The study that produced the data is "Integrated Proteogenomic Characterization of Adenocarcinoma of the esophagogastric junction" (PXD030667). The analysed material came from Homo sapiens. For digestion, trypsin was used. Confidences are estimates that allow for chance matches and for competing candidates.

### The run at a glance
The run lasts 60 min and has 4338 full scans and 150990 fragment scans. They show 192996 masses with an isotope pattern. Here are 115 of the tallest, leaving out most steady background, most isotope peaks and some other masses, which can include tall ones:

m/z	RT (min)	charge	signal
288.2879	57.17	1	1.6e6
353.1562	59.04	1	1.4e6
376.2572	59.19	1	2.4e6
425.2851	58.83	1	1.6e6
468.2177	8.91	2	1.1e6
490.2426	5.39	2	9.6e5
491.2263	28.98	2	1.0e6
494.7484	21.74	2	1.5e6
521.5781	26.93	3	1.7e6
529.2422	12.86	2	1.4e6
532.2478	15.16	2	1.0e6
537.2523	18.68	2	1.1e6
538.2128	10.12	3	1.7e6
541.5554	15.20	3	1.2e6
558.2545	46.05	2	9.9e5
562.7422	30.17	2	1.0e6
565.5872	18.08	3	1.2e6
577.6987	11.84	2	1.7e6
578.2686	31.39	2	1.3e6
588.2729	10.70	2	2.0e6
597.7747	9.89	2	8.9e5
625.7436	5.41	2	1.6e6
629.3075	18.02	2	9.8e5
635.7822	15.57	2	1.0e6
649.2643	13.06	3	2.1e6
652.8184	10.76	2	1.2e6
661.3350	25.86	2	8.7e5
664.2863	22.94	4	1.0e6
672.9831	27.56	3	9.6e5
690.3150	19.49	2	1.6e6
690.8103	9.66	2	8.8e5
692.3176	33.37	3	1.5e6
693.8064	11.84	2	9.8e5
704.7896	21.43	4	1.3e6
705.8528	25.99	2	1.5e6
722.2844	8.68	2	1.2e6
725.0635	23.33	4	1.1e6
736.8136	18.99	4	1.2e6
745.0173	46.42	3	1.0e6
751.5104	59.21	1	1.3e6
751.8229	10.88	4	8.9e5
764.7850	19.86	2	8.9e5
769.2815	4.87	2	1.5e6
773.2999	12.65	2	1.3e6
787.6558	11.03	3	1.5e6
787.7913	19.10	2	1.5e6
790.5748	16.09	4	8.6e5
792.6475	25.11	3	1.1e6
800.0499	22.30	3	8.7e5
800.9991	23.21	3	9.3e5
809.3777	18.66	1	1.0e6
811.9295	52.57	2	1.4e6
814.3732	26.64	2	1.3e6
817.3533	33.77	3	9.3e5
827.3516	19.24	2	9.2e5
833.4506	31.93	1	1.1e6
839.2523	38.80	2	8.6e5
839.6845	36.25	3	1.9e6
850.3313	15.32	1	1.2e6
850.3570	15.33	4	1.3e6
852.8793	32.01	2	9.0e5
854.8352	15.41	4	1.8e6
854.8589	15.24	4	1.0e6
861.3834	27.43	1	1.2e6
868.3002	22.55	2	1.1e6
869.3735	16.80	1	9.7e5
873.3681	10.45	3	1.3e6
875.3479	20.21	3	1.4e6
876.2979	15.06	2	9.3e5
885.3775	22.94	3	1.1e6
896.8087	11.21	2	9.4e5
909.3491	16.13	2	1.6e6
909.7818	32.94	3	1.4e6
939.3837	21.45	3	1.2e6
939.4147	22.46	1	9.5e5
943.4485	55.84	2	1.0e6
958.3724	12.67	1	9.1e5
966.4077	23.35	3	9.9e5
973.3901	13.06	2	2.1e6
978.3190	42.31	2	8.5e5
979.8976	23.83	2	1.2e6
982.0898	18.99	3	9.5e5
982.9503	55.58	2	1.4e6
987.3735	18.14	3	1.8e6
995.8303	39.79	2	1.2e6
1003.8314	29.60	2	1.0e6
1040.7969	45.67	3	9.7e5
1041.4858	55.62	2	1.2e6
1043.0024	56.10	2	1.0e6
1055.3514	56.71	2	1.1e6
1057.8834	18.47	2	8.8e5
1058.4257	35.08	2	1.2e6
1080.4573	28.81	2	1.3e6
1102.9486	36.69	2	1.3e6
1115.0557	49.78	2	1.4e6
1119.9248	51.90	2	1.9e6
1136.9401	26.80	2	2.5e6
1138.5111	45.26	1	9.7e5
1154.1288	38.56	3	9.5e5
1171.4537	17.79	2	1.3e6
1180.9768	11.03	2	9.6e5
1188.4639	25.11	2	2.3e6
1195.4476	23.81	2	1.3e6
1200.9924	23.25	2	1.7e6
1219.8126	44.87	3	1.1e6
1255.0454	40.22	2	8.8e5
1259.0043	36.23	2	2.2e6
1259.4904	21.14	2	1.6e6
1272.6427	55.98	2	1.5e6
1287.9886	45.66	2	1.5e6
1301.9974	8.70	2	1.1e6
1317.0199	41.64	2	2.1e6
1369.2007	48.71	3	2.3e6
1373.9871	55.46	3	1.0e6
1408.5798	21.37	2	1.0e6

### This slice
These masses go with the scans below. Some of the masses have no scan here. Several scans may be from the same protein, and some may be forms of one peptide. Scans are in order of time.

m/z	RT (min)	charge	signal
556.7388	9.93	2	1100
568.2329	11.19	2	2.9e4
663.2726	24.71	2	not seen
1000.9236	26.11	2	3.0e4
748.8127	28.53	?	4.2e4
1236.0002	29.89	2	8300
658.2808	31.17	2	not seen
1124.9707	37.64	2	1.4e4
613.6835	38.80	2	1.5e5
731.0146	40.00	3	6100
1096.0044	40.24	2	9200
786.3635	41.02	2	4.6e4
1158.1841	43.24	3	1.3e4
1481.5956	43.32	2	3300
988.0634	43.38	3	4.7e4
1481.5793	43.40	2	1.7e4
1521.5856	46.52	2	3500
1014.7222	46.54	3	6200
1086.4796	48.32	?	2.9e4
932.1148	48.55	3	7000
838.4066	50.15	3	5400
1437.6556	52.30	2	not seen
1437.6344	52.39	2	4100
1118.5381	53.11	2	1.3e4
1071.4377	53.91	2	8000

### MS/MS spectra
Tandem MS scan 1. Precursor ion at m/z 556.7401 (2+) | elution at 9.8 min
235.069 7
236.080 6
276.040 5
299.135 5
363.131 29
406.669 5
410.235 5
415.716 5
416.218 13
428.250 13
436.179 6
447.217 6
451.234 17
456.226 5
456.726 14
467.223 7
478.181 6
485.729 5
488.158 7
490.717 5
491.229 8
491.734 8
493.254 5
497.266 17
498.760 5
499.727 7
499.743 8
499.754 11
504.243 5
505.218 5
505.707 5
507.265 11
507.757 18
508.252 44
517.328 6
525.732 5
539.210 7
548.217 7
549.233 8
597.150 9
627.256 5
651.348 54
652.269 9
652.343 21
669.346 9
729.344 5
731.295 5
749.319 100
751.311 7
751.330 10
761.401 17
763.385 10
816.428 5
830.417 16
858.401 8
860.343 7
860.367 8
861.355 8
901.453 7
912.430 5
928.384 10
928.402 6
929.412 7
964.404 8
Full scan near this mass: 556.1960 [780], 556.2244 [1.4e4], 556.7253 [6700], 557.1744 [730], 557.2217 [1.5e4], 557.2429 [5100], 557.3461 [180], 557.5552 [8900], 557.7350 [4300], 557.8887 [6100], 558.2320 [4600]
Leading candidate: no peptide assigned

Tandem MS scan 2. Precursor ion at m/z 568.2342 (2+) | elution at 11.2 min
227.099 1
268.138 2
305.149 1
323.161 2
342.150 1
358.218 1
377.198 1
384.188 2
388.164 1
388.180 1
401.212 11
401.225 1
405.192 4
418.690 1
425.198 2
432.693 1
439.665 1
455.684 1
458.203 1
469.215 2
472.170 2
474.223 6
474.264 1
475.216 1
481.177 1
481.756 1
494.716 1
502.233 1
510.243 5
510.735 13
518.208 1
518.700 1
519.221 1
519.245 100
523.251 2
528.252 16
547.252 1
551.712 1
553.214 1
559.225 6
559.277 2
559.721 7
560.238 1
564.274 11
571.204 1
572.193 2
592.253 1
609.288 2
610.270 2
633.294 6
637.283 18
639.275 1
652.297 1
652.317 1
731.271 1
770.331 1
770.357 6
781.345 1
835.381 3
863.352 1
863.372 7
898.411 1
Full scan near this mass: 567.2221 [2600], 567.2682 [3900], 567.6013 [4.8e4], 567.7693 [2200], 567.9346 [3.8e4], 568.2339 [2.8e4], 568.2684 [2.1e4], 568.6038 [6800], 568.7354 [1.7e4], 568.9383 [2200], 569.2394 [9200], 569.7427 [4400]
Leading candidate: [Gln->pyro-Glu]-QRHS[Phospho]YPER
Confidence: 0.99
What each peak is:
| m/z | ion |
|---|---|
| 401.21 | y3 |
| 564.27 | y4 |
| 731.27 | y5 |
| 268.14 | b2 |
| 405.19 | b3 |
| 572.19 | b4 |
| 481.18 | b7 2+ |
| 384.19 | y3-NH3 |
| 547.25 | y4-NH3 |
| 633.29 | y5-H3PO4 |
| 770.36 | y6-H3PO4 |
| 637.28 | b5-H3PO4 |
| 863.37 | b7-H3PO4 |
| 472.17 | b7-H2O 2+ |
| 377.20 | a3 |
| 519.25 | parent-H3PO4 2+ |
| 559.23 | parent-H2O 2+ |
| 559.72 | parent-NH3 2+ |
| 227.10 | int. PE |

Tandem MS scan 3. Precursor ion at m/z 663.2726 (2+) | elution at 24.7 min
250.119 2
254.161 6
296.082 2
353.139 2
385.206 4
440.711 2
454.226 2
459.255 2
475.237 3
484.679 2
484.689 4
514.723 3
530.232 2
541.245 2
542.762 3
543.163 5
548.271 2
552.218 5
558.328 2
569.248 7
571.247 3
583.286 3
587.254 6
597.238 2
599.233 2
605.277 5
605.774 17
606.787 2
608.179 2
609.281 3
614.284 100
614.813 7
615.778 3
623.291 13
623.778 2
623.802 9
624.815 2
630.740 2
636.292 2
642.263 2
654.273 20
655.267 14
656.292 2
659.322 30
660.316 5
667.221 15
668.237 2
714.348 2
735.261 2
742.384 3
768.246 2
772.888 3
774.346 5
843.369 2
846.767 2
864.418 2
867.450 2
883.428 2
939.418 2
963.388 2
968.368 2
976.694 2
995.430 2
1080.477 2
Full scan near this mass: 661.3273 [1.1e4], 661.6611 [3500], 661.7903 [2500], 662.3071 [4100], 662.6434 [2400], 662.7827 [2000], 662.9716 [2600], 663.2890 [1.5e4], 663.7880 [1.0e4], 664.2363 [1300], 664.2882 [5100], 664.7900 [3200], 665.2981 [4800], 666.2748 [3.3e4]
Leading candidate: RPMS[Phospho]DPSWNR
Confidence: 0.99
What each peak is:
| m/z | ion |
|---|---|
| 475.24 | y3 |
| 659.32 | y5 |
| 774.35 | y6 |
| 254.16 | b2 |
| 667.22 | b5 |
| 843.37 | y7-H3PO4 |
| 569.25 | b5-H3PO4 |
| 939.42 | b8-H3PO4 |
| 614.28 | parent-H3PO4 2+ |
| 654.27 | parent-H2O 2+ |

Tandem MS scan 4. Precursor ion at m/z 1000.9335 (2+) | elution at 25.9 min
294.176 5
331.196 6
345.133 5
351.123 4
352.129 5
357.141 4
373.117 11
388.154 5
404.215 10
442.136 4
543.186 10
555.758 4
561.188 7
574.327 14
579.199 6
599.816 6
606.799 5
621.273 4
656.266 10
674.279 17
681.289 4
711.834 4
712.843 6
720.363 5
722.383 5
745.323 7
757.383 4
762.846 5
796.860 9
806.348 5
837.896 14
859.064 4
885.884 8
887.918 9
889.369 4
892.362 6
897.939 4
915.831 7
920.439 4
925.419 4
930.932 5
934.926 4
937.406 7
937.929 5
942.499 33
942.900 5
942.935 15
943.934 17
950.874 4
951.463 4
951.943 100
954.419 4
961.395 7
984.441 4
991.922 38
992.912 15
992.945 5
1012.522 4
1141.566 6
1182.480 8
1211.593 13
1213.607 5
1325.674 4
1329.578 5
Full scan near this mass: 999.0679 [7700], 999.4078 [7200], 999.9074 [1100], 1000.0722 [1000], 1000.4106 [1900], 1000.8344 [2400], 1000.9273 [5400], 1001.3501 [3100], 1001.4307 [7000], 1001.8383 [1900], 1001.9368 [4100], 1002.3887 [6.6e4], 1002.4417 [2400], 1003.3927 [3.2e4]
Leading candidate: ETC[Carbamidomethyl]STLAES[Phospho]PRN[Deamidated]GLQEK
Confidence: 0.75
Could also be: something unlisted (confidence 0.25)
What each peak is:
| m/z | ion |
|---|---|
| 404.22 | y3 |
| 574.33 | y5 |
| 942.50 | y8 |
| 711.83 | y12 2+ |
| 885.88 | y15 2+ |
| 579.20 | b5 |
| 892.36 | b8 |
| 1211.59 | y11-H3PO4 |
| 796.86 | y14-H2O 2+ |
| 373.12 | b3-H2O |
| 561.19 | b5-H2O |
| 674.28 | b6-H2O |
| 745.32 | b7-H2O |
| 961.40 | b9-H3PO4 |
| 1329.58 | b12-H3PO4 |
| 951.94 | parent-H3PO4 2+ |
| 991.92 | parent-H2O 2+ |

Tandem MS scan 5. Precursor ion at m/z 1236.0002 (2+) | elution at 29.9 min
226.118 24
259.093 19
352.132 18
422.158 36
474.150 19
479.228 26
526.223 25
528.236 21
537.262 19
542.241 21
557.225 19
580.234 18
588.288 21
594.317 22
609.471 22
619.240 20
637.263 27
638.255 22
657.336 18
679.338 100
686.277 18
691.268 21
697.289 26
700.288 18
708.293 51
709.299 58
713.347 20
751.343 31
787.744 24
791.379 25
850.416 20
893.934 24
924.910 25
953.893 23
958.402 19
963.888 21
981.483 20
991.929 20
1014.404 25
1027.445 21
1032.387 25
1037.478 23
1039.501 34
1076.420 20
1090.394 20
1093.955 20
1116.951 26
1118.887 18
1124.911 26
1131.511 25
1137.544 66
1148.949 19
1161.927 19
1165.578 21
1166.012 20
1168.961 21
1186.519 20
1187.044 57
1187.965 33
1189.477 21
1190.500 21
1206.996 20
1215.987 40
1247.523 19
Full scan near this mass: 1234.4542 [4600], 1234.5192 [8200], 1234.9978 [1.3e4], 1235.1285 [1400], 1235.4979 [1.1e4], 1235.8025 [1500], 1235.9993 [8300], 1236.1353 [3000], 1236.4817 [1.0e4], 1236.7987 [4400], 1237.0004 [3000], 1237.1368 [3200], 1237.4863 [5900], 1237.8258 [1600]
Leading candidate: unassigned

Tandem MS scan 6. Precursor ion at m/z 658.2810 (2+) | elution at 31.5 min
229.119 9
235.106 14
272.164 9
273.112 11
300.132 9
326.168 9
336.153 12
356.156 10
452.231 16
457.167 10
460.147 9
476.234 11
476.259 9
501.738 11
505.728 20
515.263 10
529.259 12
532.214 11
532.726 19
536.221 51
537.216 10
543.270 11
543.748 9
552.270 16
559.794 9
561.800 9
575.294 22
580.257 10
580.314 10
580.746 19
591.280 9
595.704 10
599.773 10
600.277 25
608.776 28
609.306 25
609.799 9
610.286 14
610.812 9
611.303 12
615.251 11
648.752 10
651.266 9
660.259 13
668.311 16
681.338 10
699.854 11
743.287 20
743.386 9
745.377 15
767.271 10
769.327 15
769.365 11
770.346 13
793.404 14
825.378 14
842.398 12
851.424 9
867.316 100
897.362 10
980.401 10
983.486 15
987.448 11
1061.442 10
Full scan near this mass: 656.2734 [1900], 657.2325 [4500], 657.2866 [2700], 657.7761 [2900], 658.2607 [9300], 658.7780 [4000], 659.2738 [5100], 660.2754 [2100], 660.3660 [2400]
Leading candidate: FSTLTDDPS[Phospho]PR
Confidence: 0.99
What each peak is:
| m/z | ion |
|---|---|
| 536.22 | y4 |
| 867.32 | y7 |
| 980.40 | y8 |
| 235.11 | b2 |
| 336.15 | b3 |

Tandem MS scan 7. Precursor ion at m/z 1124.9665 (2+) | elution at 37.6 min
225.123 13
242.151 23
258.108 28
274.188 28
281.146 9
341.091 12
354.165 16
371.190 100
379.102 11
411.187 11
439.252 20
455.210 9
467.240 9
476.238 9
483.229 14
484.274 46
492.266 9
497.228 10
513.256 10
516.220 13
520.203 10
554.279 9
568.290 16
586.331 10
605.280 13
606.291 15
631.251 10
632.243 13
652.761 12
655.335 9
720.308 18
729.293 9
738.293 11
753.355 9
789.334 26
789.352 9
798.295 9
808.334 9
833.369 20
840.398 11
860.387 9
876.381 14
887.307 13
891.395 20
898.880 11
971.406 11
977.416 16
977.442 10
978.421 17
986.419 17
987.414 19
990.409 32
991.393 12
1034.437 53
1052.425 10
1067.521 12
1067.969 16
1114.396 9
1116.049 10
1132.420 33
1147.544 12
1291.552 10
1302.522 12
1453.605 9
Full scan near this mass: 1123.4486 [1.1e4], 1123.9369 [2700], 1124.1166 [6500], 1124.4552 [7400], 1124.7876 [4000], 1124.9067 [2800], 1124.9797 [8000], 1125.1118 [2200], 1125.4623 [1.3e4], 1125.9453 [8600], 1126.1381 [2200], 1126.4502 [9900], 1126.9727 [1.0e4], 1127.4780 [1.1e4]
Leading candidate: LQELESC[Carbamidomethyl]SGLGSTS[Phospho]DDTDVR
Confidence: 0.95
What each peak is:
| m/z | ion |
|---|---|
| 274.19 | y2 |
| 605.28 | y5 |
| 720.31 | y6 |
| 887.31 | y7 |
| 1132.42 | y10 |
| 1302.52 | y12 |
| 242.15 | b2 |
| 371.19 | b3 |
| 484.27 | b4 |
| 860.39 | b7 |
| 789.33 | y7-H3PO4 |
| 977.42 | y9-H3PO4 |
| 1034.44 | y10-H3PO4 |
| 1114.40 | y10-H2O |
| 1147.54 | y11-H3PO4 |
| 1291.55 | y13-H3PO4 |
| 225.12 | b2-NH3 |
| 354.17 | b3-NH3 |
| 986.42 | b9-H2O |
| 987.41 | b9-NH3 |
| 258.11 | int. QE |
| 978.42 | y9-H3PO4 13C |

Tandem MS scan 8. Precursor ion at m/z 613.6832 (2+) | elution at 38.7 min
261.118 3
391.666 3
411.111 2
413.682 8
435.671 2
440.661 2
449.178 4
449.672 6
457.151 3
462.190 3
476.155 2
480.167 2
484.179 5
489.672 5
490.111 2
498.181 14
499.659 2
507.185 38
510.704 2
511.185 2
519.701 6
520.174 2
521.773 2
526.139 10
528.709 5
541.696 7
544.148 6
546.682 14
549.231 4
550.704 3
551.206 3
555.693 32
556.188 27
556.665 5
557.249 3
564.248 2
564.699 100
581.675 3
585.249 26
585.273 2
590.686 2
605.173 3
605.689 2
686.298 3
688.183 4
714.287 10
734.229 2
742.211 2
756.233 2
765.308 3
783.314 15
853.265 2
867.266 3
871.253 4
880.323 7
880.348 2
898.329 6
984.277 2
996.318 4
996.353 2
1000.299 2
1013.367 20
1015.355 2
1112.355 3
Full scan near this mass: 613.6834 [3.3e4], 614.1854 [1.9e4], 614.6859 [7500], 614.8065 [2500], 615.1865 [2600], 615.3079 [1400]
Leading candidate: DS[Phospho]DDEKS[Phospho]DR
Confidence: 0.85
Could also be: DDS[Phospho]DEKS[Phospho]DR (confidence 0.10)
Two adjacent residues could be the other way round.
What each peak is for the leading candidate:
| m/z | ion |
|---|---|
| 457.15 | y3 |
| 585.25 | y4 |
| 714.29 | y5 |
| 1013.37 | y8-H3PO4 |
| 507.19 | y8-H3PO4 2+ |
| 544.15 | b5-H3PO4 |
| 564.70 | parent-H3PO4 2+ |
| 605.17 | parent-NH3 2+ |

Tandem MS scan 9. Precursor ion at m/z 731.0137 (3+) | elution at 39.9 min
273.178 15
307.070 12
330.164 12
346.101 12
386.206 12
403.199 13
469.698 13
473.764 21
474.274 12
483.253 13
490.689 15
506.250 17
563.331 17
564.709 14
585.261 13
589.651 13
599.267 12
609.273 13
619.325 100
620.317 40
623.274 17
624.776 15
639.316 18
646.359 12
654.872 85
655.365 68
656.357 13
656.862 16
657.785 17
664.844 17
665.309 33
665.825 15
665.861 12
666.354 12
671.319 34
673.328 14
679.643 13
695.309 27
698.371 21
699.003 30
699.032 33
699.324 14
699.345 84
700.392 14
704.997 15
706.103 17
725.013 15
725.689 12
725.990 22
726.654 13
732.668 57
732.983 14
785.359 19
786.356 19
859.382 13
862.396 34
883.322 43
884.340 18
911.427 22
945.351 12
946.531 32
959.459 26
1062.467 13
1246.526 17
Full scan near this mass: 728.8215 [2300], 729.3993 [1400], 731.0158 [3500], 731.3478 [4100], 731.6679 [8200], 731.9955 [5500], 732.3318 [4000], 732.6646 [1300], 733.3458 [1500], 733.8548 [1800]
Leading candidate: AHGSEPPSVPGLPDQSS[Phospho]PVPR
Confidence: 0.50
Could also be: AHGSEPPSVPGLPDQS[Phospho]SPVPR (confidence 0.10); something unlisted (confidence 0.40)
The doubt is over which residue is modified.
What each peak is for the leading candidate:
| m/z | ion |
|---|---|
| 1062.47 | y9 |
| 665.31 | y12 2+ |
| 862.40 | b9 |
| 959.46 | b10 |
| 671.32 | b14 2+ |
| 665.86 | y13-H3PO4 2+ |
| 911.43 | b19-H3PO4 2+ |
| 725.01 | parent-H2O 3+ |

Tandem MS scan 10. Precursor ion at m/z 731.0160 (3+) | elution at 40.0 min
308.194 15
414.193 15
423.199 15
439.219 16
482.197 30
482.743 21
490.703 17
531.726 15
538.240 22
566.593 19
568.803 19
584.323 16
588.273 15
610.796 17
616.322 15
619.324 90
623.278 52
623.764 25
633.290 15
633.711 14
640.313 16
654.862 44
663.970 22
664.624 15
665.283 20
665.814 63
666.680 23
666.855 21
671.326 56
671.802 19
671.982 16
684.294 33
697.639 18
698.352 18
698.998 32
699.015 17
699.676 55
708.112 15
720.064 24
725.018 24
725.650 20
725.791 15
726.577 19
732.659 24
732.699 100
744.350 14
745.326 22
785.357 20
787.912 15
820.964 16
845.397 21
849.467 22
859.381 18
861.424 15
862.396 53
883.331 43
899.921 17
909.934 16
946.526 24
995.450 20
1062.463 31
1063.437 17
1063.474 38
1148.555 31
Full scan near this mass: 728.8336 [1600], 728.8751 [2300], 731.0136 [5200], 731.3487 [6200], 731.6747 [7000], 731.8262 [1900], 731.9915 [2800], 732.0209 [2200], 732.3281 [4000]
Leading candidate: AHGSEPPSVPGLPDQSS[Phospho]PVPR
Confidence: 0.75
Could also be: AHGSEPPSVPGLPDQS[Phospho]SPVPR (confidence 0.15)
The doubt is over which residue is modified.
What each peak is for the leading candidate:
| m/z | ion |
|---|---|
| 1062.46 | y9 |
| 531.73 | y9 2+ |
| 588.27 | y10 2+ |
| 482.20 | b5 |
| 862.40 | b9 |
| 671.33 | b14 2+ |
| 482.74 | y9-H3PO4 2+ |
| 616.32 | y12-H3PO4 2+ |
| 745.33 | b8-H2O |
| 698.35 | parent-H3PO4 3+ |
| 725.02 | parent-H2O 3+ |
| 1063.47 | y9 13C |

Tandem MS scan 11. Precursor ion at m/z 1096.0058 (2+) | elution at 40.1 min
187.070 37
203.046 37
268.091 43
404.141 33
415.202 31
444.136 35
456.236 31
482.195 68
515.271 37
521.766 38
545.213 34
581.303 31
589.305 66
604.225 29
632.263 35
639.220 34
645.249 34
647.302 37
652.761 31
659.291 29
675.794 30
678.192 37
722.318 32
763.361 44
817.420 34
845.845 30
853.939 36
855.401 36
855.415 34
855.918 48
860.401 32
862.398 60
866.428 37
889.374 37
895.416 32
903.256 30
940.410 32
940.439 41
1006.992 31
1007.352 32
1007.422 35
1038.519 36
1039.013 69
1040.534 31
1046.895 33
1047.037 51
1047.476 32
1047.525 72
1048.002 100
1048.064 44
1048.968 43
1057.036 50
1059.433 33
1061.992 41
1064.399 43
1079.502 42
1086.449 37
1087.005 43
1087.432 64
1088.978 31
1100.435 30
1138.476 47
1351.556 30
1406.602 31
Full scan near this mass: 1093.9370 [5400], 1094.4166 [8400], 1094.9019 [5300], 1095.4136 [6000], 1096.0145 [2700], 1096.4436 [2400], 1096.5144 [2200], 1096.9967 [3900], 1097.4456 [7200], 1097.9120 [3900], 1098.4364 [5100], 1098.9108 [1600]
Leading candidate: AHGSEPPSVPGLPDQSS[Phospho]PVPR
Confidence: 0.35
Could also be: AHGSEPPSVPGLPDQS[Phospho]SPVPR (confidence 0.25); something unlisted (confidence 0.40)
The doubt is over which residue is modified.
What each peak is for the leading candidate:
| m/z | ion |
|---|---|
| 722.32 | y6 |
| 855.42 | y16 2+ |
| 482.20 | b5 |
| 862.40 | b9 |
| 1047.04 | parent-H3PO4 2+ |
| 1087.01 | parent-H2O 2+ |
| 855.92 | y16 2+ 13C |

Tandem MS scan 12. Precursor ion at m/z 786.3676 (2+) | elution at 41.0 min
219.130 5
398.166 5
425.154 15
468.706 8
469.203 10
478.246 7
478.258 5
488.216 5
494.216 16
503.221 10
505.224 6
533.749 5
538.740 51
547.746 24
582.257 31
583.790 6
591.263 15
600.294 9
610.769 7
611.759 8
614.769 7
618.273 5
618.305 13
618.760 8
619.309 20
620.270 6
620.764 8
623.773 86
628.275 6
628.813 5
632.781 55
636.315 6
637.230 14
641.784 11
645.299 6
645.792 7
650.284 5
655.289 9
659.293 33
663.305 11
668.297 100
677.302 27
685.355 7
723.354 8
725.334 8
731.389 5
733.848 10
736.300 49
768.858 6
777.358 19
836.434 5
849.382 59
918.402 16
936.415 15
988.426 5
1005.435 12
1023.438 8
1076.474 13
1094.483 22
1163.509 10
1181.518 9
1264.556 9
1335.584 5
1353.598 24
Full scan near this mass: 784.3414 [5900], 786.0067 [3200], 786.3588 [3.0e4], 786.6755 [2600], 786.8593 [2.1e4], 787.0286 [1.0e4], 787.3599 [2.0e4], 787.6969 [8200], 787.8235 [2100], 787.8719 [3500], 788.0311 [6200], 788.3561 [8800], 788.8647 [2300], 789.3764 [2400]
Leading candidate: TRS[Phospho]PDVISSASTALS
Confidence: 0.98
What each peak is:
| m/z | ion |
|---|---|
| 219.13 | y2 |
| 478.25 | y5 |
| 636.32 | y7 |
| 723.35 | y8 |
| 836.43 | y9 |
| 425.15 | b3 |
| 637.23 | b5 |
| 736.30 | b6 |
| 849.38 | b7 |
| 936.42 | b8 |
| 468.71 | b8 2+ |
| 1023.44 | b9 |
| 1094.48 | b10 |
| 547.75 | b10 2+ |
| 1181.52 | b11 |
| 591.26 | b11 2+ |
| 641.78 | b12 2+ |
| 1353.60 | b13 |
| 677.30 | b13 2+ |
| 733.85 | b14 2+ |
| 618.31 | y7-H2O |
| 918.40 | b8-H2O |
| 1005.44 | b9-H2O |
| 503.22 | b9-H2O 2+ |
| 1076.47 | b10-H2O |
| 538.74 | b10-H2O 2+ |
| 1163.51 | b11-H2O |
| 582.26 | b11-H2O 2+ |
| 1264.56 | b12-H2O |
| 632.78 | b12-H2O 2+ |
| 1335.58 | b13-H2O |
| 668.30 | b13-H2O 2+ |
| 725.33 | b14-NH3 2+ |
| 777.36 | parent-H2O 2+ |

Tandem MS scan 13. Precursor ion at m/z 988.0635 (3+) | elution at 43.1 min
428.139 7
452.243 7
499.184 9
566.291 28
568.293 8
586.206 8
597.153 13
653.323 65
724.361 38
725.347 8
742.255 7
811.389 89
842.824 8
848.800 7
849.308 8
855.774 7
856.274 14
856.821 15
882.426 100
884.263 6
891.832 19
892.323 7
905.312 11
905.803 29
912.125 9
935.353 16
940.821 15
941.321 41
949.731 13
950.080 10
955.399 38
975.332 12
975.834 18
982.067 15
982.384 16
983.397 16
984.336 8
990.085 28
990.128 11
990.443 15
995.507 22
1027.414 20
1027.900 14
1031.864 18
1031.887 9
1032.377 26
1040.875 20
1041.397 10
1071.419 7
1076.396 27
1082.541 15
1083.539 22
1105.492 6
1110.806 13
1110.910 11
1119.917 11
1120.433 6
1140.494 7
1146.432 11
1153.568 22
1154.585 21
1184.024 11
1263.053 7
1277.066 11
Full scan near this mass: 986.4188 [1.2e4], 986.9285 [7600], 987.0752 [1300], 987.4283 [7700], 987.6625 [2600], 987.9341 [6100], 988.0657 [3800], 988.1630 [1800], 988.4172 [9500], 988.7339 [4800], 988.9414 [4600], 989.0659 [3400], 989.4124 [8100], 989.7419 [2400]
Leading candidate: DS[Phospho]QDASAEQSDHDDEVASLASASGGFGTK
Confidence: 0.90
Could also be: DSQDAS[Phospho]AEQSDHDDEVASLASASGGFGTK (confidence 0.05)
The doubt is over which residue is modified.
What each peak is for the leading candidate:
| m/z | ion |
|---|---|
| 452.24 | y4 |
| 566.29 | y6 |
| 653.32 | y7 |
| 724.36 | y8 |
| 811.39 | y9 |
| 882.43 | y10 |
| 995.51 | y11 |
| 1082.54 | y12 |
| 1153.57 | y13 |
| 597.15 | b5 |
| 884.26 | b8 |
| 855.77 | b15 2+ |
| 905.31 | b16 2+ |
| 940.82 | b17 2+ |
| 984.34 | b18 2+ |
| 1040.88 | b19 2+ |
| 1076.40 | b20 2+ |
| 1119.92 | b21 2+ |
| 568.29 | y13-H2O 2+ |
| 428.14 | b4-H3PO4 |
| 499.18 | b5-H3PO4 |
| 586.21 | b6-H3PO4 |
| 742.26 | b14-H3PO4 2+ |
| 891.83 | b17-H3PO4 2+ |
| 935.35 | b18-H3PO4 2+ |
| 975.33 | b18-H2O 2+ |
| 975.83 | b18-NH3 2+ |
| 1031.89 | b19-H2O 2+ |
| 1032.38 | b19-NH3 2+ |
| 1027.41 | b20-H3PO4 2+ |
| 1110.91 | b21-H2O 2+ |
| 1146.43 | b22-H2O 2+ |
| 955.40 | parent-H3PO4 3+ |
| 982.07 | parent-H2O 3+ |
| 982.38 | parent-NH3 3+ |
| 856.27 | b15 2+ 13C |

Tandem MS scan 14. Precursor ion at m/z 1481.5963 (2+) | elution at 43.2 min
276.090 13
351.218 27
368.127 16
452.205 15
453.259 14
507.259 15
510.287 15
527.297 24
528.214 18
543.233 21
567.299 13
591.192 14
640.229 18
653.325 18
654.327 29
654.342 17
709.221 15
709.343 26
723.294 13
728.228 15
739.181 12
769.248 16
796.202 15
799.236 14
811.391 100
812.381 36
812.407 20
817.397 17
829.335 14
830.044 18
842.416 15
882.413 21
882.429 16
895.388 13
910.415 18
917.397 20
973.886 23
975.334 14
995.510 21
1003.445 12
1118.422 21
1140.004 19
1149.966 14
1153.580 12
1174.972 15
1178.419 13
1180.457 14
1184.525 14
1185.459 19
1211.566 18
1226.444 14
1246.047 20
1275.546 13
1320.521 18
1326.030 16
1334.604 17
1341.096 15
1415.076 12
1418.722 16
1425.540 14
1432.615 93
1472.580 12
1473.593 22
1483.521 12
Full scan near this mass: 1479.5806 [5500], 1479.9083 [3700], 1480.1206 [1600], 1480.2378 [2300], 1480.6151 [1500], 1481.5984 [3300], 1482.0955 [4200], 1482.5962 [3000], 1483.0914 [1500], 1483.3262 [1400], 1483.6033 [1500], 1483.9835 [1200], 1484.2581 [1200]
Same neutral mass as scan 13, in a different charge state and at about the same time. The peaks in common include scan 13's y7, y9, y10, y11 and y13.
Leading candidate: DS[Phospho]QDASAEQSDHDDEVASLASASGGFGTK
Confidence: 0.55
Could also be: DSQDAS[Phospho]AEQSDHDDEVASLASASGGFGTK (confidence 0.30); something unlisted (confidence 0.15)
The doubt is over which residue is modified.
What each peak is for the leading candidate:
| m/z | ion |
|---|---|
| 653.33 | y7 |
| 811.39 | y9 |
| 882.43 | y10 |
| 995.51 | y11 |
| 1153.58 | y13 |
| 1140.00 | y23 2+ |
| 1415.08 | y28-H2O 2+ |
| 1483.52 | b14-H3PO4 |
| 975.33 | b18-H2O 2+ |
| 1149.97 | b23-H3PO4 2+ |
| 1432.62 | parent-H3PO4 2+ |
| 1472.58 | parent-H2O 2+ |

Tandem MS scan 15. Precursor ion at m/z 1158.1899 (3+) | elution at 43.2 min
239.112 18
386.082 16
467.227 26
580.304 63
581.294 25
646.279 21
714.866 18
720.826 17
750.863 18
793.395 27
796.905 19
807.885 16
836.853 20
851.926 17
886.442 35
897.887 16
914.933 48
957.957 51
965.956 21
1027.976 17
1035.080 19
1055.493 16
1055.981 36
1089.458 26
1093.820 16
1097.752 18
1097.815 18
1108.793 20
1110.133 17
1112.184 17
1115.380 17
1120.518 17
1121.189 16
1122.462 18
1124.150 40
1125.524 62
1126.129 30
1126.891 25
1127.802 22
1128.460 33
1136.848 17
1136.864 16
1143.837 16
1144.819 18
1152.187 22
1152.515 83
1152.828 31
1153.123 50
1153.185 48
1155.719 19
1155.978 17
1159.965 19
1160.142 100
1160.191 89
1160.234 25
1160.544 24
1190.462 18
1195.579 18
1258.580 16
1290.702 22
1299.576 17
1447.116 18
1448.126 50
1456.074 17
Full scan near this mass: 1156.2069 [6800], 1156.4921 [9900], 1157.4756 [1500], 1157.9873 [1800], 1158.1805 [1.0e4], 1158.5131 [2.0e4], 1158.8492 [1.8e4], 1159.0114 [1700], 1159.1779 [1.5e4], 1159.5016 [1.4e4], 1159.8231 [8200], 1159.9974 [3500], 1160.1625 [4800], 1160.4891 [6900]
Leading candidate: HTEVLPAEEENDS[Phospho]LGADGTHGAGAM[Oxidation]ESAAGVLIK
Confidence: 0.55
Could also be: something unlisted (confidence 0.45)
What each peak is:
| m/z | ion |
|---|---|
| 793.40 | y17 2+ |
| 886.44 | y19 2+ |
| 914.93 | y20 2+ |
| 1447.12 | y29 2+ |
| 239.11 | b2 |
| 467.23 | b4 |
| 580.30 | b5 |
| 1155.98 | b22 2+ |
| 1120.52 | y24-H3PO4 2+ |
| 1125.52 | parent-H3PO4 3+ |
| 1136.85 | parent-CH4SO 3+ |
| 1152.19 | parent-H2O 3+ |
| 1152.52 | parent-NH3 3+ |

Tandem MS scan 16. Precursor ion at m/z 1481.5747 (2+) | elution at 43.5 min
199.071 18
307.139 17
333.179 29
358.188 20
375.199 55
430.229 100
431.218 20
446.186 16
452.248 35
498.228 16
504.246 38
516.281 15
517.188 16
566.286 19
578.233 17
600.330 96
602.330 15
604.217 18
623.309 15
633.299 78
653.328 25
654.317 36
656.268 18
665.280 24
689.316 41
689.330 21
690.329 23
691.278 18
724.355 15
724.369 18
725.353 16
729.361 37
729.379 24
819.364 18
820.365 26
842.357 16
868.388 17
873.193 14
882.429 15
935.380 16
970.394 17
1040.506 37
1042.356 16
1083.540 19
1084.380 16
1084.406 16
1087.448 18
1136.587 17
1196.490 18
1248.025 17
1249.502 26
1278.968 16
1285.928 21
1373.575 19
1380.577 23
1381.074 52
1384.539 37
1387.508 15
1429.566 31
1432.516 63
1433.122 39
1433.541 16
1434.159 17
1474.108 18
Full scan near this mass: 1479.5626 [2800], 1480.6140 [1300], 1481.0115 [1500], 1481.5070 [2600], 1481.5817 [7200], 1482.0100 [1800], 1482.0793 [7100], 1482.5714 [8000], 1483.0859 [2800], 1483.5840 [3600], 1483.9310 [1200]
Leading candidate: DSQDASAEQS[Phospho]DHDDEVASLASASGGFGTK
Confidence: 0.35
Could also be: DSQDASAEQSDHDDEVAS[Phospho]LASASGGFGTK (confidence 0.35); DSQDAS[Phospho]AEQSDHDDEVASLASASGGFGTK (confidence 0.15); something unlisted (confidence 0.15)
The doubt is over which residue is modified.
What each peak is for the leading candidate:
| m/z | ion |
|---|---|
| 452.25 | y4 |
| 566.29 | y6 |
| 653.33 | y7 |
| 724.37 | y8 |
| 882.43 | y10 |
| 1380.58 | y27 2+ |
| 517.19 | b5 |
| 604.22 | b6 |
| 1381.07 | y27 2+ 13C |

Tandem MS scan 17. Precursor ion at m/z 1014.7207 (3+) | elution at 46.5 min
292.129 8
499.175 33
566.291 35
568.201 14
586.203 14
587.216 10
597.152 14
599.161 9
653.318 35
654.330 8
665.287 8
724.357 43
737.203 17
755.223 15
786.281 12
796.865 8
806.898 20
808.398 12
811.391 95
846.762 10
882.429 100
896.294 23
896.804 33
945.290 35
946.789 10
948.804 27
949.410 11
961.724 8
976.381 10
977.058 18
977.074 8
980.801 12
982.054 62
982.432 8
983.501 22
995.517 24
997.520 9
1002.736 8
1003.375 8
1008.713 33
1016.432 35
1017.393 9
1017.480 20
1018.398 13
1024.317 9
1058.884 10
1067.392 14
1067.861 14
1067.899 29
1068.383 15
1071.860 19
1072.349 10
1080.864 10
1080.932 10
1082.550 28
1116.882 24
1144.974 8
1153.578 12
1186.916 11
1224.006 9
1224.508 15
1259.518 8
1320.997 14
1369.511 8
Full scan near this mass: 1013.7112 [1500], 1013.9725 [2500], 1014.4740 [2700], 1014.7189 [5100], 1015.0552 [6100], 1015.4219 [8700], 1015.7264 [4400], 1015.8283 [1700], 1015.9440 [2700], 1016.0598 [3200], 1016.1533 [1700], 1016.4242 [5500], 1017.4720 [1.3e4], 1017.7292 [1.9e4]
Compared with scan 13, this peptide measures about 79.97 Da heavier. Recurring here: that scan's y6, y7, y8, y9, y10, y11, y12 and y13. Shifted by that mass, divided by the ion's charge: that scan's b16 2+ to 945.29, b17 2+ to 980.80, b18 2+ to 1024.32, b19 2+ to 1080.86.
Leading candidate: DS[Phospho]QDASAEQS[Phospho]DHDDEVASLASASGGFGTK
Confidence: 0.95
What each peak is:
| m/z | ion |
|---|---|
| 566.29 | y6 |
| 653.32 | y7 |
| 724.36 | y8 |
| 811.39 | y9 |
| 882.43 | y10 |
| 995.52 | y11 |
| 1082.55 | y12 |
| 1153.58 | y13 |
| 976.38 | y28 3+ |
| 597.15 | b5 |
| 755.22 | b7 |
| 945.29 | b16 2+ |
| 980.80 | b17 2+ |
| 1024.32 | b18 2+ |
| 1080.86 | b19 2+ |
| 1369.51 | b26 2+ |
| 499.18 | b5-H3PO4 |
| 586.20 | b6-H3PO4 |
| 737.20 | b7-H2O |
| 786.28 | b8-H3PO4 |
| 846.76 | b15-H3PO4 2+ |
| 896.29 | b16-H3PO4 2+ |
| 1071.86 | b19-H2O 2+ |
| 1072.35 | b19-NH3 2+ |
| 1067.39 | b20-H3PO4 2+ |
| 1186.92 | b22-NH3 2+ |
| 982.05 | parent-H3PO4 3+ |
| 1008.71 | parent-H2O 3+ |
| 1067.90 | b20-H3PO4 2+ 13C |

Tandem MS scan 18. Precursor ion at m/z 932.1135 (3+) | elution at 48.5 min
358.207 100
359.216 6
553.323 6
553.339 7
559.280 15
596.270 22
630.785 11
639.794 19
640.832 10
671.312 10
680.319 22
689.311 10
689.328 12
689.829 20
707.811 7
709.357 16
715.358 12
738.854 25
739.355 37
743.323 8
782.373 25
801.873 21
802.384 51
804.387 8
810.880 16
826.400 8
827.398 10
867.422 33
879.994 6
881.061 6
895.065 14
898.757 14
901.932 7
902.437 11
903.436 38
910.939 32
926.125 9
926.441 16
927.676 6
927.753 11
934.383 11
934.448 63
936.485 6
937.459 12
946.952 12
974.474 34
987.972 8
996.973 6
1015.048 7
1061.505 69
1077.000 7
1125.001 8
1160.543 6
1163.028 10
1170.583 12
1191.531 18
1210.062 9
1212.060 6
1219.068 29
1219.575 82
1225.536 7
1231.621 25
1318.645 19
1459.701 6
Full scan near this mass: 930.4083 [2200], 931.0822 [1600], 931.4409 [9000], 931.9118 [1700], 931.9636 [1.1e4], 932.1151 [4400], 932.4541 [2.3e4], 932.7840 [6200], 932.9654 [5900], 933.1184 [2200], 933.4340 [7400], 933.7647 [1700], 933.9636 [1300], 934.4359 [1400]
Leading candidate: EVSSRPST[Phospho]PGLSVVSGISATSEDIPNK
Confidence: 0.55
Could also be: EVSSRPS[Phospho]TPGLSVVSGISATSEDIPNK (confidence 0.40)
The doubt is over which residue is modified.
What each peak is for the leading candidate:
| m/z | ion |
|---|---|
| 358.21 | y3 |
| 715.36 | y6 |
| 802.38 | y7 |
| 903.44 | y8 |
| 974.47 | y9 |
| 1061.51 | y10 |
| 1231.62 | y12 |
| 1318.65 | y13 |
| 709.36 | y14 2+ |
| 559.28 | b5 |
| 1191.53 | b11 |
| 596.27 | b11 2+ |
| 738.85 | b14 2+ |
| 782.37 | b15 2+ |
| 810.88 | b16 2+ |
| 867.42 | b17 2+ |
| 910.94 | b18 2+ |
| 996.97 | b20 2+ |
| 1219.07 | b24 2+ |
| 826.40 | b8-H3PO4 |
| 630.79 | b12-H2O 2+ |
| 680.32 | b13-H2O 2+ |
| 801.87 | b16-H2O 2+ |
| 901.93 | b18-H2O 2+ |
| 937.46 | b19-H2O 2+ |
| 987.97 | b20-H2O 2+ |
| 1210.06 | b24-H2O 2+ |
| 926.44 | parent-NH3 3+ |
| 739.36 | b14 2+ 13C |
| 902.44 | b18-H2O 2+ 13C |
| 1219.58 | b24 2+ 13C |

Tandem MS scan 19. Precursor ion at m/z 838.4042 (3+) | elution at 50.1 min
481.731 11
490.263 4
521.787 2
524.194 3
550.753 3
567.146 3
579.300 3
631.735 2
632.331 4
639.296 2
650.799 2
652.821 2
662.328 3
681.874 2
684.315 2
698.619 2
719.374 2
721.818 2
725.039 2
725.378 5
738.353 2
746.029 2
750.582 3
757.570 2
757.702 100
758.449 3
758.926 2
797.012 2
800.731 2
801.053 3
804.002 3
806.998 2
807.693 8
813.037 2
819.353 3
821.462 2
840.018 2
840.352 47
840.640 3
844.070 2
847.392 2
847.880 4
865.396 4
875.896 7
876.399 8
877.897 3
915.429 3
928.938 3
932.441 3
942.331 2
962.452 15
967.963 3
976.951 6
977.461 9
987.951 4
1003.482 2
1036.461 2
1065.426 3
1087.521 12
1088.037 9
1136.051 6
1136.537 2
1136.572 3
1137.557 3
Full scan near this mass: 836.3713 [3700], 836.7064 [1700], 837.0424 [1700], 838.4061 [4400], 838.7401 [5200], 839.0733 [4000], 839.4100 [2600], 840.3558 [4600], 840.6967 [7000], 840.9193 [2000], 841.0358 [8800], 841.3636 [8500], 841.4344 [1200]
Leading candidate: ELPPAAAIGATSLVAAPHSSSSS[Phospho]PSK
Confidence: 0.40
Could also be: ELPPAAAIGATSLVAAPHSSSS[Phospho]SPSK (confidence 0.10); ELPPAAAIGATSLVAAPHSSS[Phospho]SSPSK (confidence 0.10); ELPPAAAIGATSLVAAPHSS[Phospho]SSSPSK (confidence 0.10); something unlisted (confidence 0.30)
The doubt is over which residue is modified.
What each peak is for the leading candidate:
| m/z | ion |
|---|---|
| 847.39 | y17 2+ |
| 875.90 | y18 2+ |
| 932.44 | y19 2+ |
| 967.96 | y20 2+ |
| 1003.48 | y21 2+ |
| 1087.52 | y23 2+ |
| 1136.05 | y24 2+ |
| 757.70 | y24 3+ |
| 490.26 | b5-H2O |
| 632.33 | b7-H2O |
| 876.40 | y18 2+ 13C |

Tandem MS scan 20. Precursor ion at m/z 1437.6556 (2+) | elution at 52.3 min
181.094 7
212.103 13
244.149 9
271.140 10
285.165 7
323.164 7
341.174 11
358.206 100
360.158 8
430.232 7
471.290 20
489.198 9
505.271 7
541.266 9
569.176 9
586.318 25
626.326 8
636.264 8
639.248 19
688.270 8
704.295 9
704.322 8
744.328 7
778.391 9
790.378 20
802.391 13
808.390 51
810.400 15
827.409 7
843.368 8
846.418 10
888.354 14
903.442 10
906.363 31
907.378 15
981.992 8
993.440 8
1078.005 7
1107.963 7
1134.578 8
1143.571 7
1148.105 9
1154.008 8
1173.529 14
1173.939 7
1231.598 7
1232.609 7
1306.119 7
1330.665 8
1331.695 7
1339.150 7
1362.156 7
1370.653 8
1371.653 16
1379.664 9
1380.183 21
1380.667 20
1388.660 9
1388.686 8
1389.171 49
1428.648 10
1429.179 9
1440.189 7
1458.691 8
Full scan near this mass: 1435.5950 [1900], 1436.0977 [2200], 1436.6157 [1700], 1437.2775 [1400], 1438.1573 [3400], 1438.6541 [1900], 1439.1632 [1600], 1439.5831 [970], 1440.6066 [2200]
Leading candidate: EVS[Phospho]SRPST[Phospho]PGLSVVSGISATSEDIPNK
Confidence: 0.25
Could also be: EVS[Phospho]SRPS[Phospho]TPGLSVVSGISATSEDIPNK (confidence 0.15); EVSS[Phospho]RPST[Phospho]PGLSVVSGISATSEDIPNK (confidence 0.15); EVSS[Phospho]RPS[Phospho]TPGLSVVSGISATSEDIPNK (confidence 0.10); something unlisted (confidence 0.35)
The doubt is over which residue is modified.
What each peak is for the leading candidate:
| m/z | ion |
|---|---|
| 358.21 | y3 |
| 471.29 | y4 |
| 586.32 | y5 |
| 802.39 | y7 |
| 903.44 | y8 |
| 1231.60 | y12 |
| 639.25 | b5 |
| 541.27 | b5-H3PO4 |
| 906.36 | b8-H3PO4 |
| 1173.53 | b11-H3PO4 |
| 1458.69 | b14-H3PO4 |
| 1388.69 | parent-H3PO4 2+ |
| 1428.65 | parent-H2O 2+ |
| 1232.61 | y12 13C |

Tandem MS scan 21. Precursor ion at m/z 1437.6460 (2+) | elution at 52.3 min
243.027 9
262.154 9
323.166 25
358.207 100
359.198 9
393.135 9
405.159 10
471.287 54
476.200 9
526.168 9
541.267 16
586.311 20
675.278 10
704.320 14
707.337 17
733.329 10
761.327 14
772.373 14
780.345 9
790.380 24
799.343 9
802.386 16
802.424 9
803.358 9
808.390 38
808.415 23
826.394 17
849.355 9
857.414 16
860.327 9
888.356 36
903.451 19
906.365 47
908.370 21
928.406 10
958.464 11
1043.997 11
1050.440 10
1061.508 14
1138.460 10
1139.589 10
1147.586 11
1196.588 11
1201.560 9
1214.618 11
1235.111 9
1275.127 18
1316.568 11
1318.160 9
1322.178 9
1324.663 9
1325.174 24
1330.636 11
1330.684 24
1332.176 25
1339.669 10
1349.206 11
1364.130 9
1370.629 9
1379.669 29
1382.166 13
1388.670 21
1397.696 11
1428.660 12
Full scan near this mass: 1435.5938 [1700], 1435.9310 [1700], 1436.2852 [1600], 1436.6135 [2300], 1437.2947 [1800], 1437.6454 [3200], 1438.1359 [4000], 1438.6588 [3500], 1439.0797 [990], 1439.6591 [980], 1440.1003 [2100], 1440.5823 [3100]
Leading candidate: EVSS[Phospho]RPSTPGLS[Phospho]VVSGISATSEDIPNK
Confidence: 0.30
Could also be: EVS[Phospho]SRPSTPGLS[Phospho]VVSGISATSEDIPNK (confidence 0.15); EVSS[Phospho]RPSTPGLSVVS[Phospho]GISATSEDIPNK (confidence 0.10); EVSSRPST[Phospho]PGLS[Phospho]VVSGISATSEDIPNK (confidence 0.05); something unlisted (confidence 0.40)
The doubt is over which residue is modified.
What each peak is for the leading candidate:
| m/z | ion |
|---|---|
| 358.21 | y3 |
| 471.29 | y4 |
| 586.31 | y5 |
| 802.39 | y7 |
| 903.45 | y8 |
| 1061.51 | y10 |
| 1196.59 | y23 2+ |
| 1147.59 | y23-H3PO4 2+ |
| 1364.13 | y26-H2O 2+ |
| 541.27 | b5-H3PO4 |
| 826.39 | b8-H3PO4 |
| 906.37 | b8-H2O |
| 1388.67 | parent-H3PO4 2+ |
| 1428.66 | parent-H2O 2+ |

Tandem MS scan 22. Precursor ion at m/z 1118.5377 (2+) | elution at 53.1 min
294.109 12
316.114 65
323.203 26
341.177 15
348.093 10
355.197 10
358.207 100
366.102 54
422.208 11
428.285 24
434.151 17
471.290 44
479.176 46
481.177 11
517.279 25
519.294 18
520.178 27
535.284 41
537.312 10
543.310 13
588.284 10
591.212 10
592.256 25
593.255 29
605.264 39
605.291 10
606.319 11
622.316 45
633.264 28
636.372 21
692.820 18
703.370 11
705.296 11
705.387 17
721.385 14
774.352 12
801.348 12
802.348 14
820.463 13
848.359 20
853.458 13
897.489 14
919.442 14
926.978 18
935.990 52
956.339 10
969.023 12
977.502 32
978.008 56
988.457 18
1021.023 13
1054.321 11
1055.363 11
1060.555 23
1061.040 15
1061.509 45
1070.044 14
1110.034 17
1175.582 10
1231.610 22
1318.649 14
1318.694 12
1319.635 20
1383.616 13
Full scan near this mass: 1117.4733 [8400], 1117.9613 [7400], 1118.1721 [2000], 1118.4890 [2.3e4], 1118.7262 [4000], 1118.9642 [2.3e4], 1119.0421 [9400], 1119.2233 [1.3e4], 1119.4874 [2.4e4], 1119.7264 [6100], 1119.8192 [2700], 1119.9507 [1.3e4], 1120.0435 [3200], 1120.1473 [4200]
Leading candidate: PST[Phospho]PGLSVVSGISATSEDIPNK
Confidence: 0.85
Could also be: PS[Phospho]TPGLSVVSGISATSEDIPNK (confidence 0.10)
The doubt is over which residue is modified.
What each peak is for the leading candidate:
| m/z | ion |
|---|---|
| 358.21 | y3 |
| 471.29 | y4 |
| 1061.51 | y10 |
| 1231.61 | y12 |
| 1318.65 | y13 |
| 935.99 | y19 2+ |
| 366.10 | b3 |
| 520.18 | b5 |
| 633.26 | b6 |
| 1175.58 | b12 |
| 341.18 | y3-NH3 |
| 926.98 | y19-H2O 2+ |
| 977.50 | y20-H3PO4 2+ |
| 1021.02 | y21-H3PO4 2+ |
| 348.09 | b3-H2O |
| 422.21 | b5-H3PO4 |
| 535.28 | b6-H3PO4 |
| 622.32 | b7-H3PO4 |
| 721.39 | b8-H3PO4 |
| 801.35 | b8-H2O |
| 820.46 | b9-H3PO4 |
| 605.26 | a6 |
| 1110.03 | parent-NH3 2+ |
| 355.20 | int. PGLS |
| 978.01 | y20-H3PO4 2+ 13C |

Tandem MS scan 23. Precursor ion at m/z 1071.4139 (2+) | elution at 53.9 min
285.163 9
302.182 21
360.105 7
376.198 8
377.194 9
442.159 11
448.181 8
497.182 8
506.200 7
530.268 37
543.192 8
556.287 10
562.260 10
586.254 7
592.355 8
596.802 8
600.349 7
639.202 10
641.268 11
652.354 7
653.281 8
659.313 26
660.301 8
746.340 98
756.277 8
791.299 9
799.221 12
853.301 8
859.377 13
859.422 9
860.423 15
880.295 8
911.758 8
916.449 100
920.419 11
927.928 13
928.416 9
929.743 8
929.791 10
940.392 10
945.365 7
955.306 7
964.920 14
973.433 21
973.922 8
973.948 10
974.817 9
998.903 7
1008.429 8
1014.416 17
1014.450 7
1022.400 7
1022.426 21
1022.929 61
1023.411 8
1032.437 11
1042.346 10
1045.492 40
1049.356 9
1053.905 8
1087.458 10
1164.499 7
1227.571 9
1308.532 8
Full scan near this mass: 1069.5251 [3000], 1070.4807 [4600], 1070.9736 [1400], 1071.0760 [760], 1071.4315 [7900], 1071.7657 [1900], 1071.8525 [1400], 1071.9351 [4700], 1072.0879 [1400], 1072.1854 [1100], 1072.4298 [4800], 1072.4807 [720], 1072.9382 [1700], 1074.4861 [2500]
Leading candidate: FS[Phospho]LC[Carbamidomethyl]S[Phospho]DNLEGISEGPSNR
Confidence: 0.90
What each peak is:
| m/z | ion |
|---|---|
| 376.20 | y3 |
| 530.27 | y5 |
| 659.31 | y6 |
| 746.34 | y7 |
| 859.42 | y8 |
| 916.45 | y9 |
| 1045.49 | y10 |
| 1022.43 | parent-H3PO4 2+ |

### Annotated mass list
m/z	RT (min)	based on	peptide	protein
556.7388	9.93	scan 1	no label	-
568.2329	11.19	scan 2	[Gln->pyro-Glu]-QRHS[Phospho]YPER	GAPVD1
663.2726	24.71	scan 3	RPMS[Phospho]DPSWNR	GAPVD1
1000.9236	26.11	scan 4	ETC[Carbamidomethyl]STLAES[Phospho]PRN[Deamidated]GLQEK (uncertain)	EDC4, if the peptide is right
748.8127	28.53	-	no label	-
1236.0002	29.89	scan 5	no label	-
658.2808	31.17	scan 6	FSTLTDDPS[Phospho]PR	GAPVD1
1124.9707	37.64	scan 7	LQELESC[Carbamidomethyl]SGLGSTS[Phospho]DDTDVR	GAPVD1
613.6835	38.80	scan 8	DS[Phospho]DDEKS[Phospho]DR	GAPVD1
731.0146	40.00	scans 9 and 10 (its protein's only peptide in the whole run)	AHGSEPPSVPGLPDQSS[Phospho]PVPR (site uncertain)	IQCE (rests on one peptide)
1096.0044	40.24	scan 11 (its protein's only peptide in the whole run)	AHGSEPPSVPGLPDQSS[Phospho]PVPR (only a guess)	IQCE, if the peptide is right (rests on one peptide)
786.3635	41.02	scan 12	TRS[Phospho]PDVISSASTALS	EDC4
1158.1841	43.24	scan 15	HTEVLPAEEENDS[Phospho]LGADGTHGAGAM[Oxidation]ESAAGVLIK (uncertain)	EDC4, if the peptide is right
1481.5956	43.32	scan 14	DS[Phospho]QDASAEQSDHDDEVASLASASGGFGTK (site uncertain)	EDC4
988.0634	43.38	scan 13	DS[Phospho]QDASAEQSDHDDEVASLASASGGFGTK (site uncertain)	EDC4
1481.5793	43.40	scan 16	DSQDASAEQS[Phospho]DHDDEVASLASASGGFGTK (site uncertain)	EDC4
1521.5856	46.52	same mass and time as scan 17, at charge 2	DS[Phospho]QDASAEQS[Phospho]DHDDEVASLASASGGFGTK	EDC4
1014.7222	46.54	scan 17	DS[Phospho]QDASAEQS[Phospho]DHDDEVASLASASGGFGTK	EDC4
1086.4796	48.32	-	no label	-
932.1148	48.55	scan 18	EVSSRPST[Phospho]PGLSVVSGISATSEDIPNK (site uncertain)	GAPVD1
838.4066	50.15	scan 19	ELPPAAAIGATSLVAAPHSSSSS[Phospho]PSK (only a guess)	GAPVD1, if the peptide is right
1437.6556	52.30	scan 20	EVS[Phospho]SRPST[Phospho]PGLSVVSGISATSEDIPNK (only a guess)	GAPVD1, if the peptide is right
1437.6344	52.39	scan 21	EVSS[Phospho]RPSTPGLS[Phospho]VVSGISATSEDIPNK (only a guess)	GAPVD1, if the peptide is right
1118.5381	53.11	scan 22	PST[Phospho]PGLSVVSGISATSEDIPNK (site uncertain)	GAPVD1
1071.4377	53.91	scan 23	FS[Phospho]LC[Carbamidomethyl]S[Phospho]DNLEGISEGPSNR	GAPVD1

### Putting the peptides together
- Scans 2, 3, 6, 7, 8, 18, 22 and 23: 8 peptides of GTPase-activating protein and VPS9 domain-containing protein 1 (GAPVD1, Q14C86). These scans cover residues 565-582, 735-781, 889-896, 911-920, 965-973 and 1011-1021 of its 1478 residues. Scans 19, 20 and 21 may belong here too.
- Scans 12, 13, 14, 16 and 17: 2 peptides of Enhancer of mRNA-decapping protein 4 (EDC4, Q6P2E9). These scans cover residues 727-741 and 870-898 of its 1401 residues. Scans 4 and 15 may belong here too.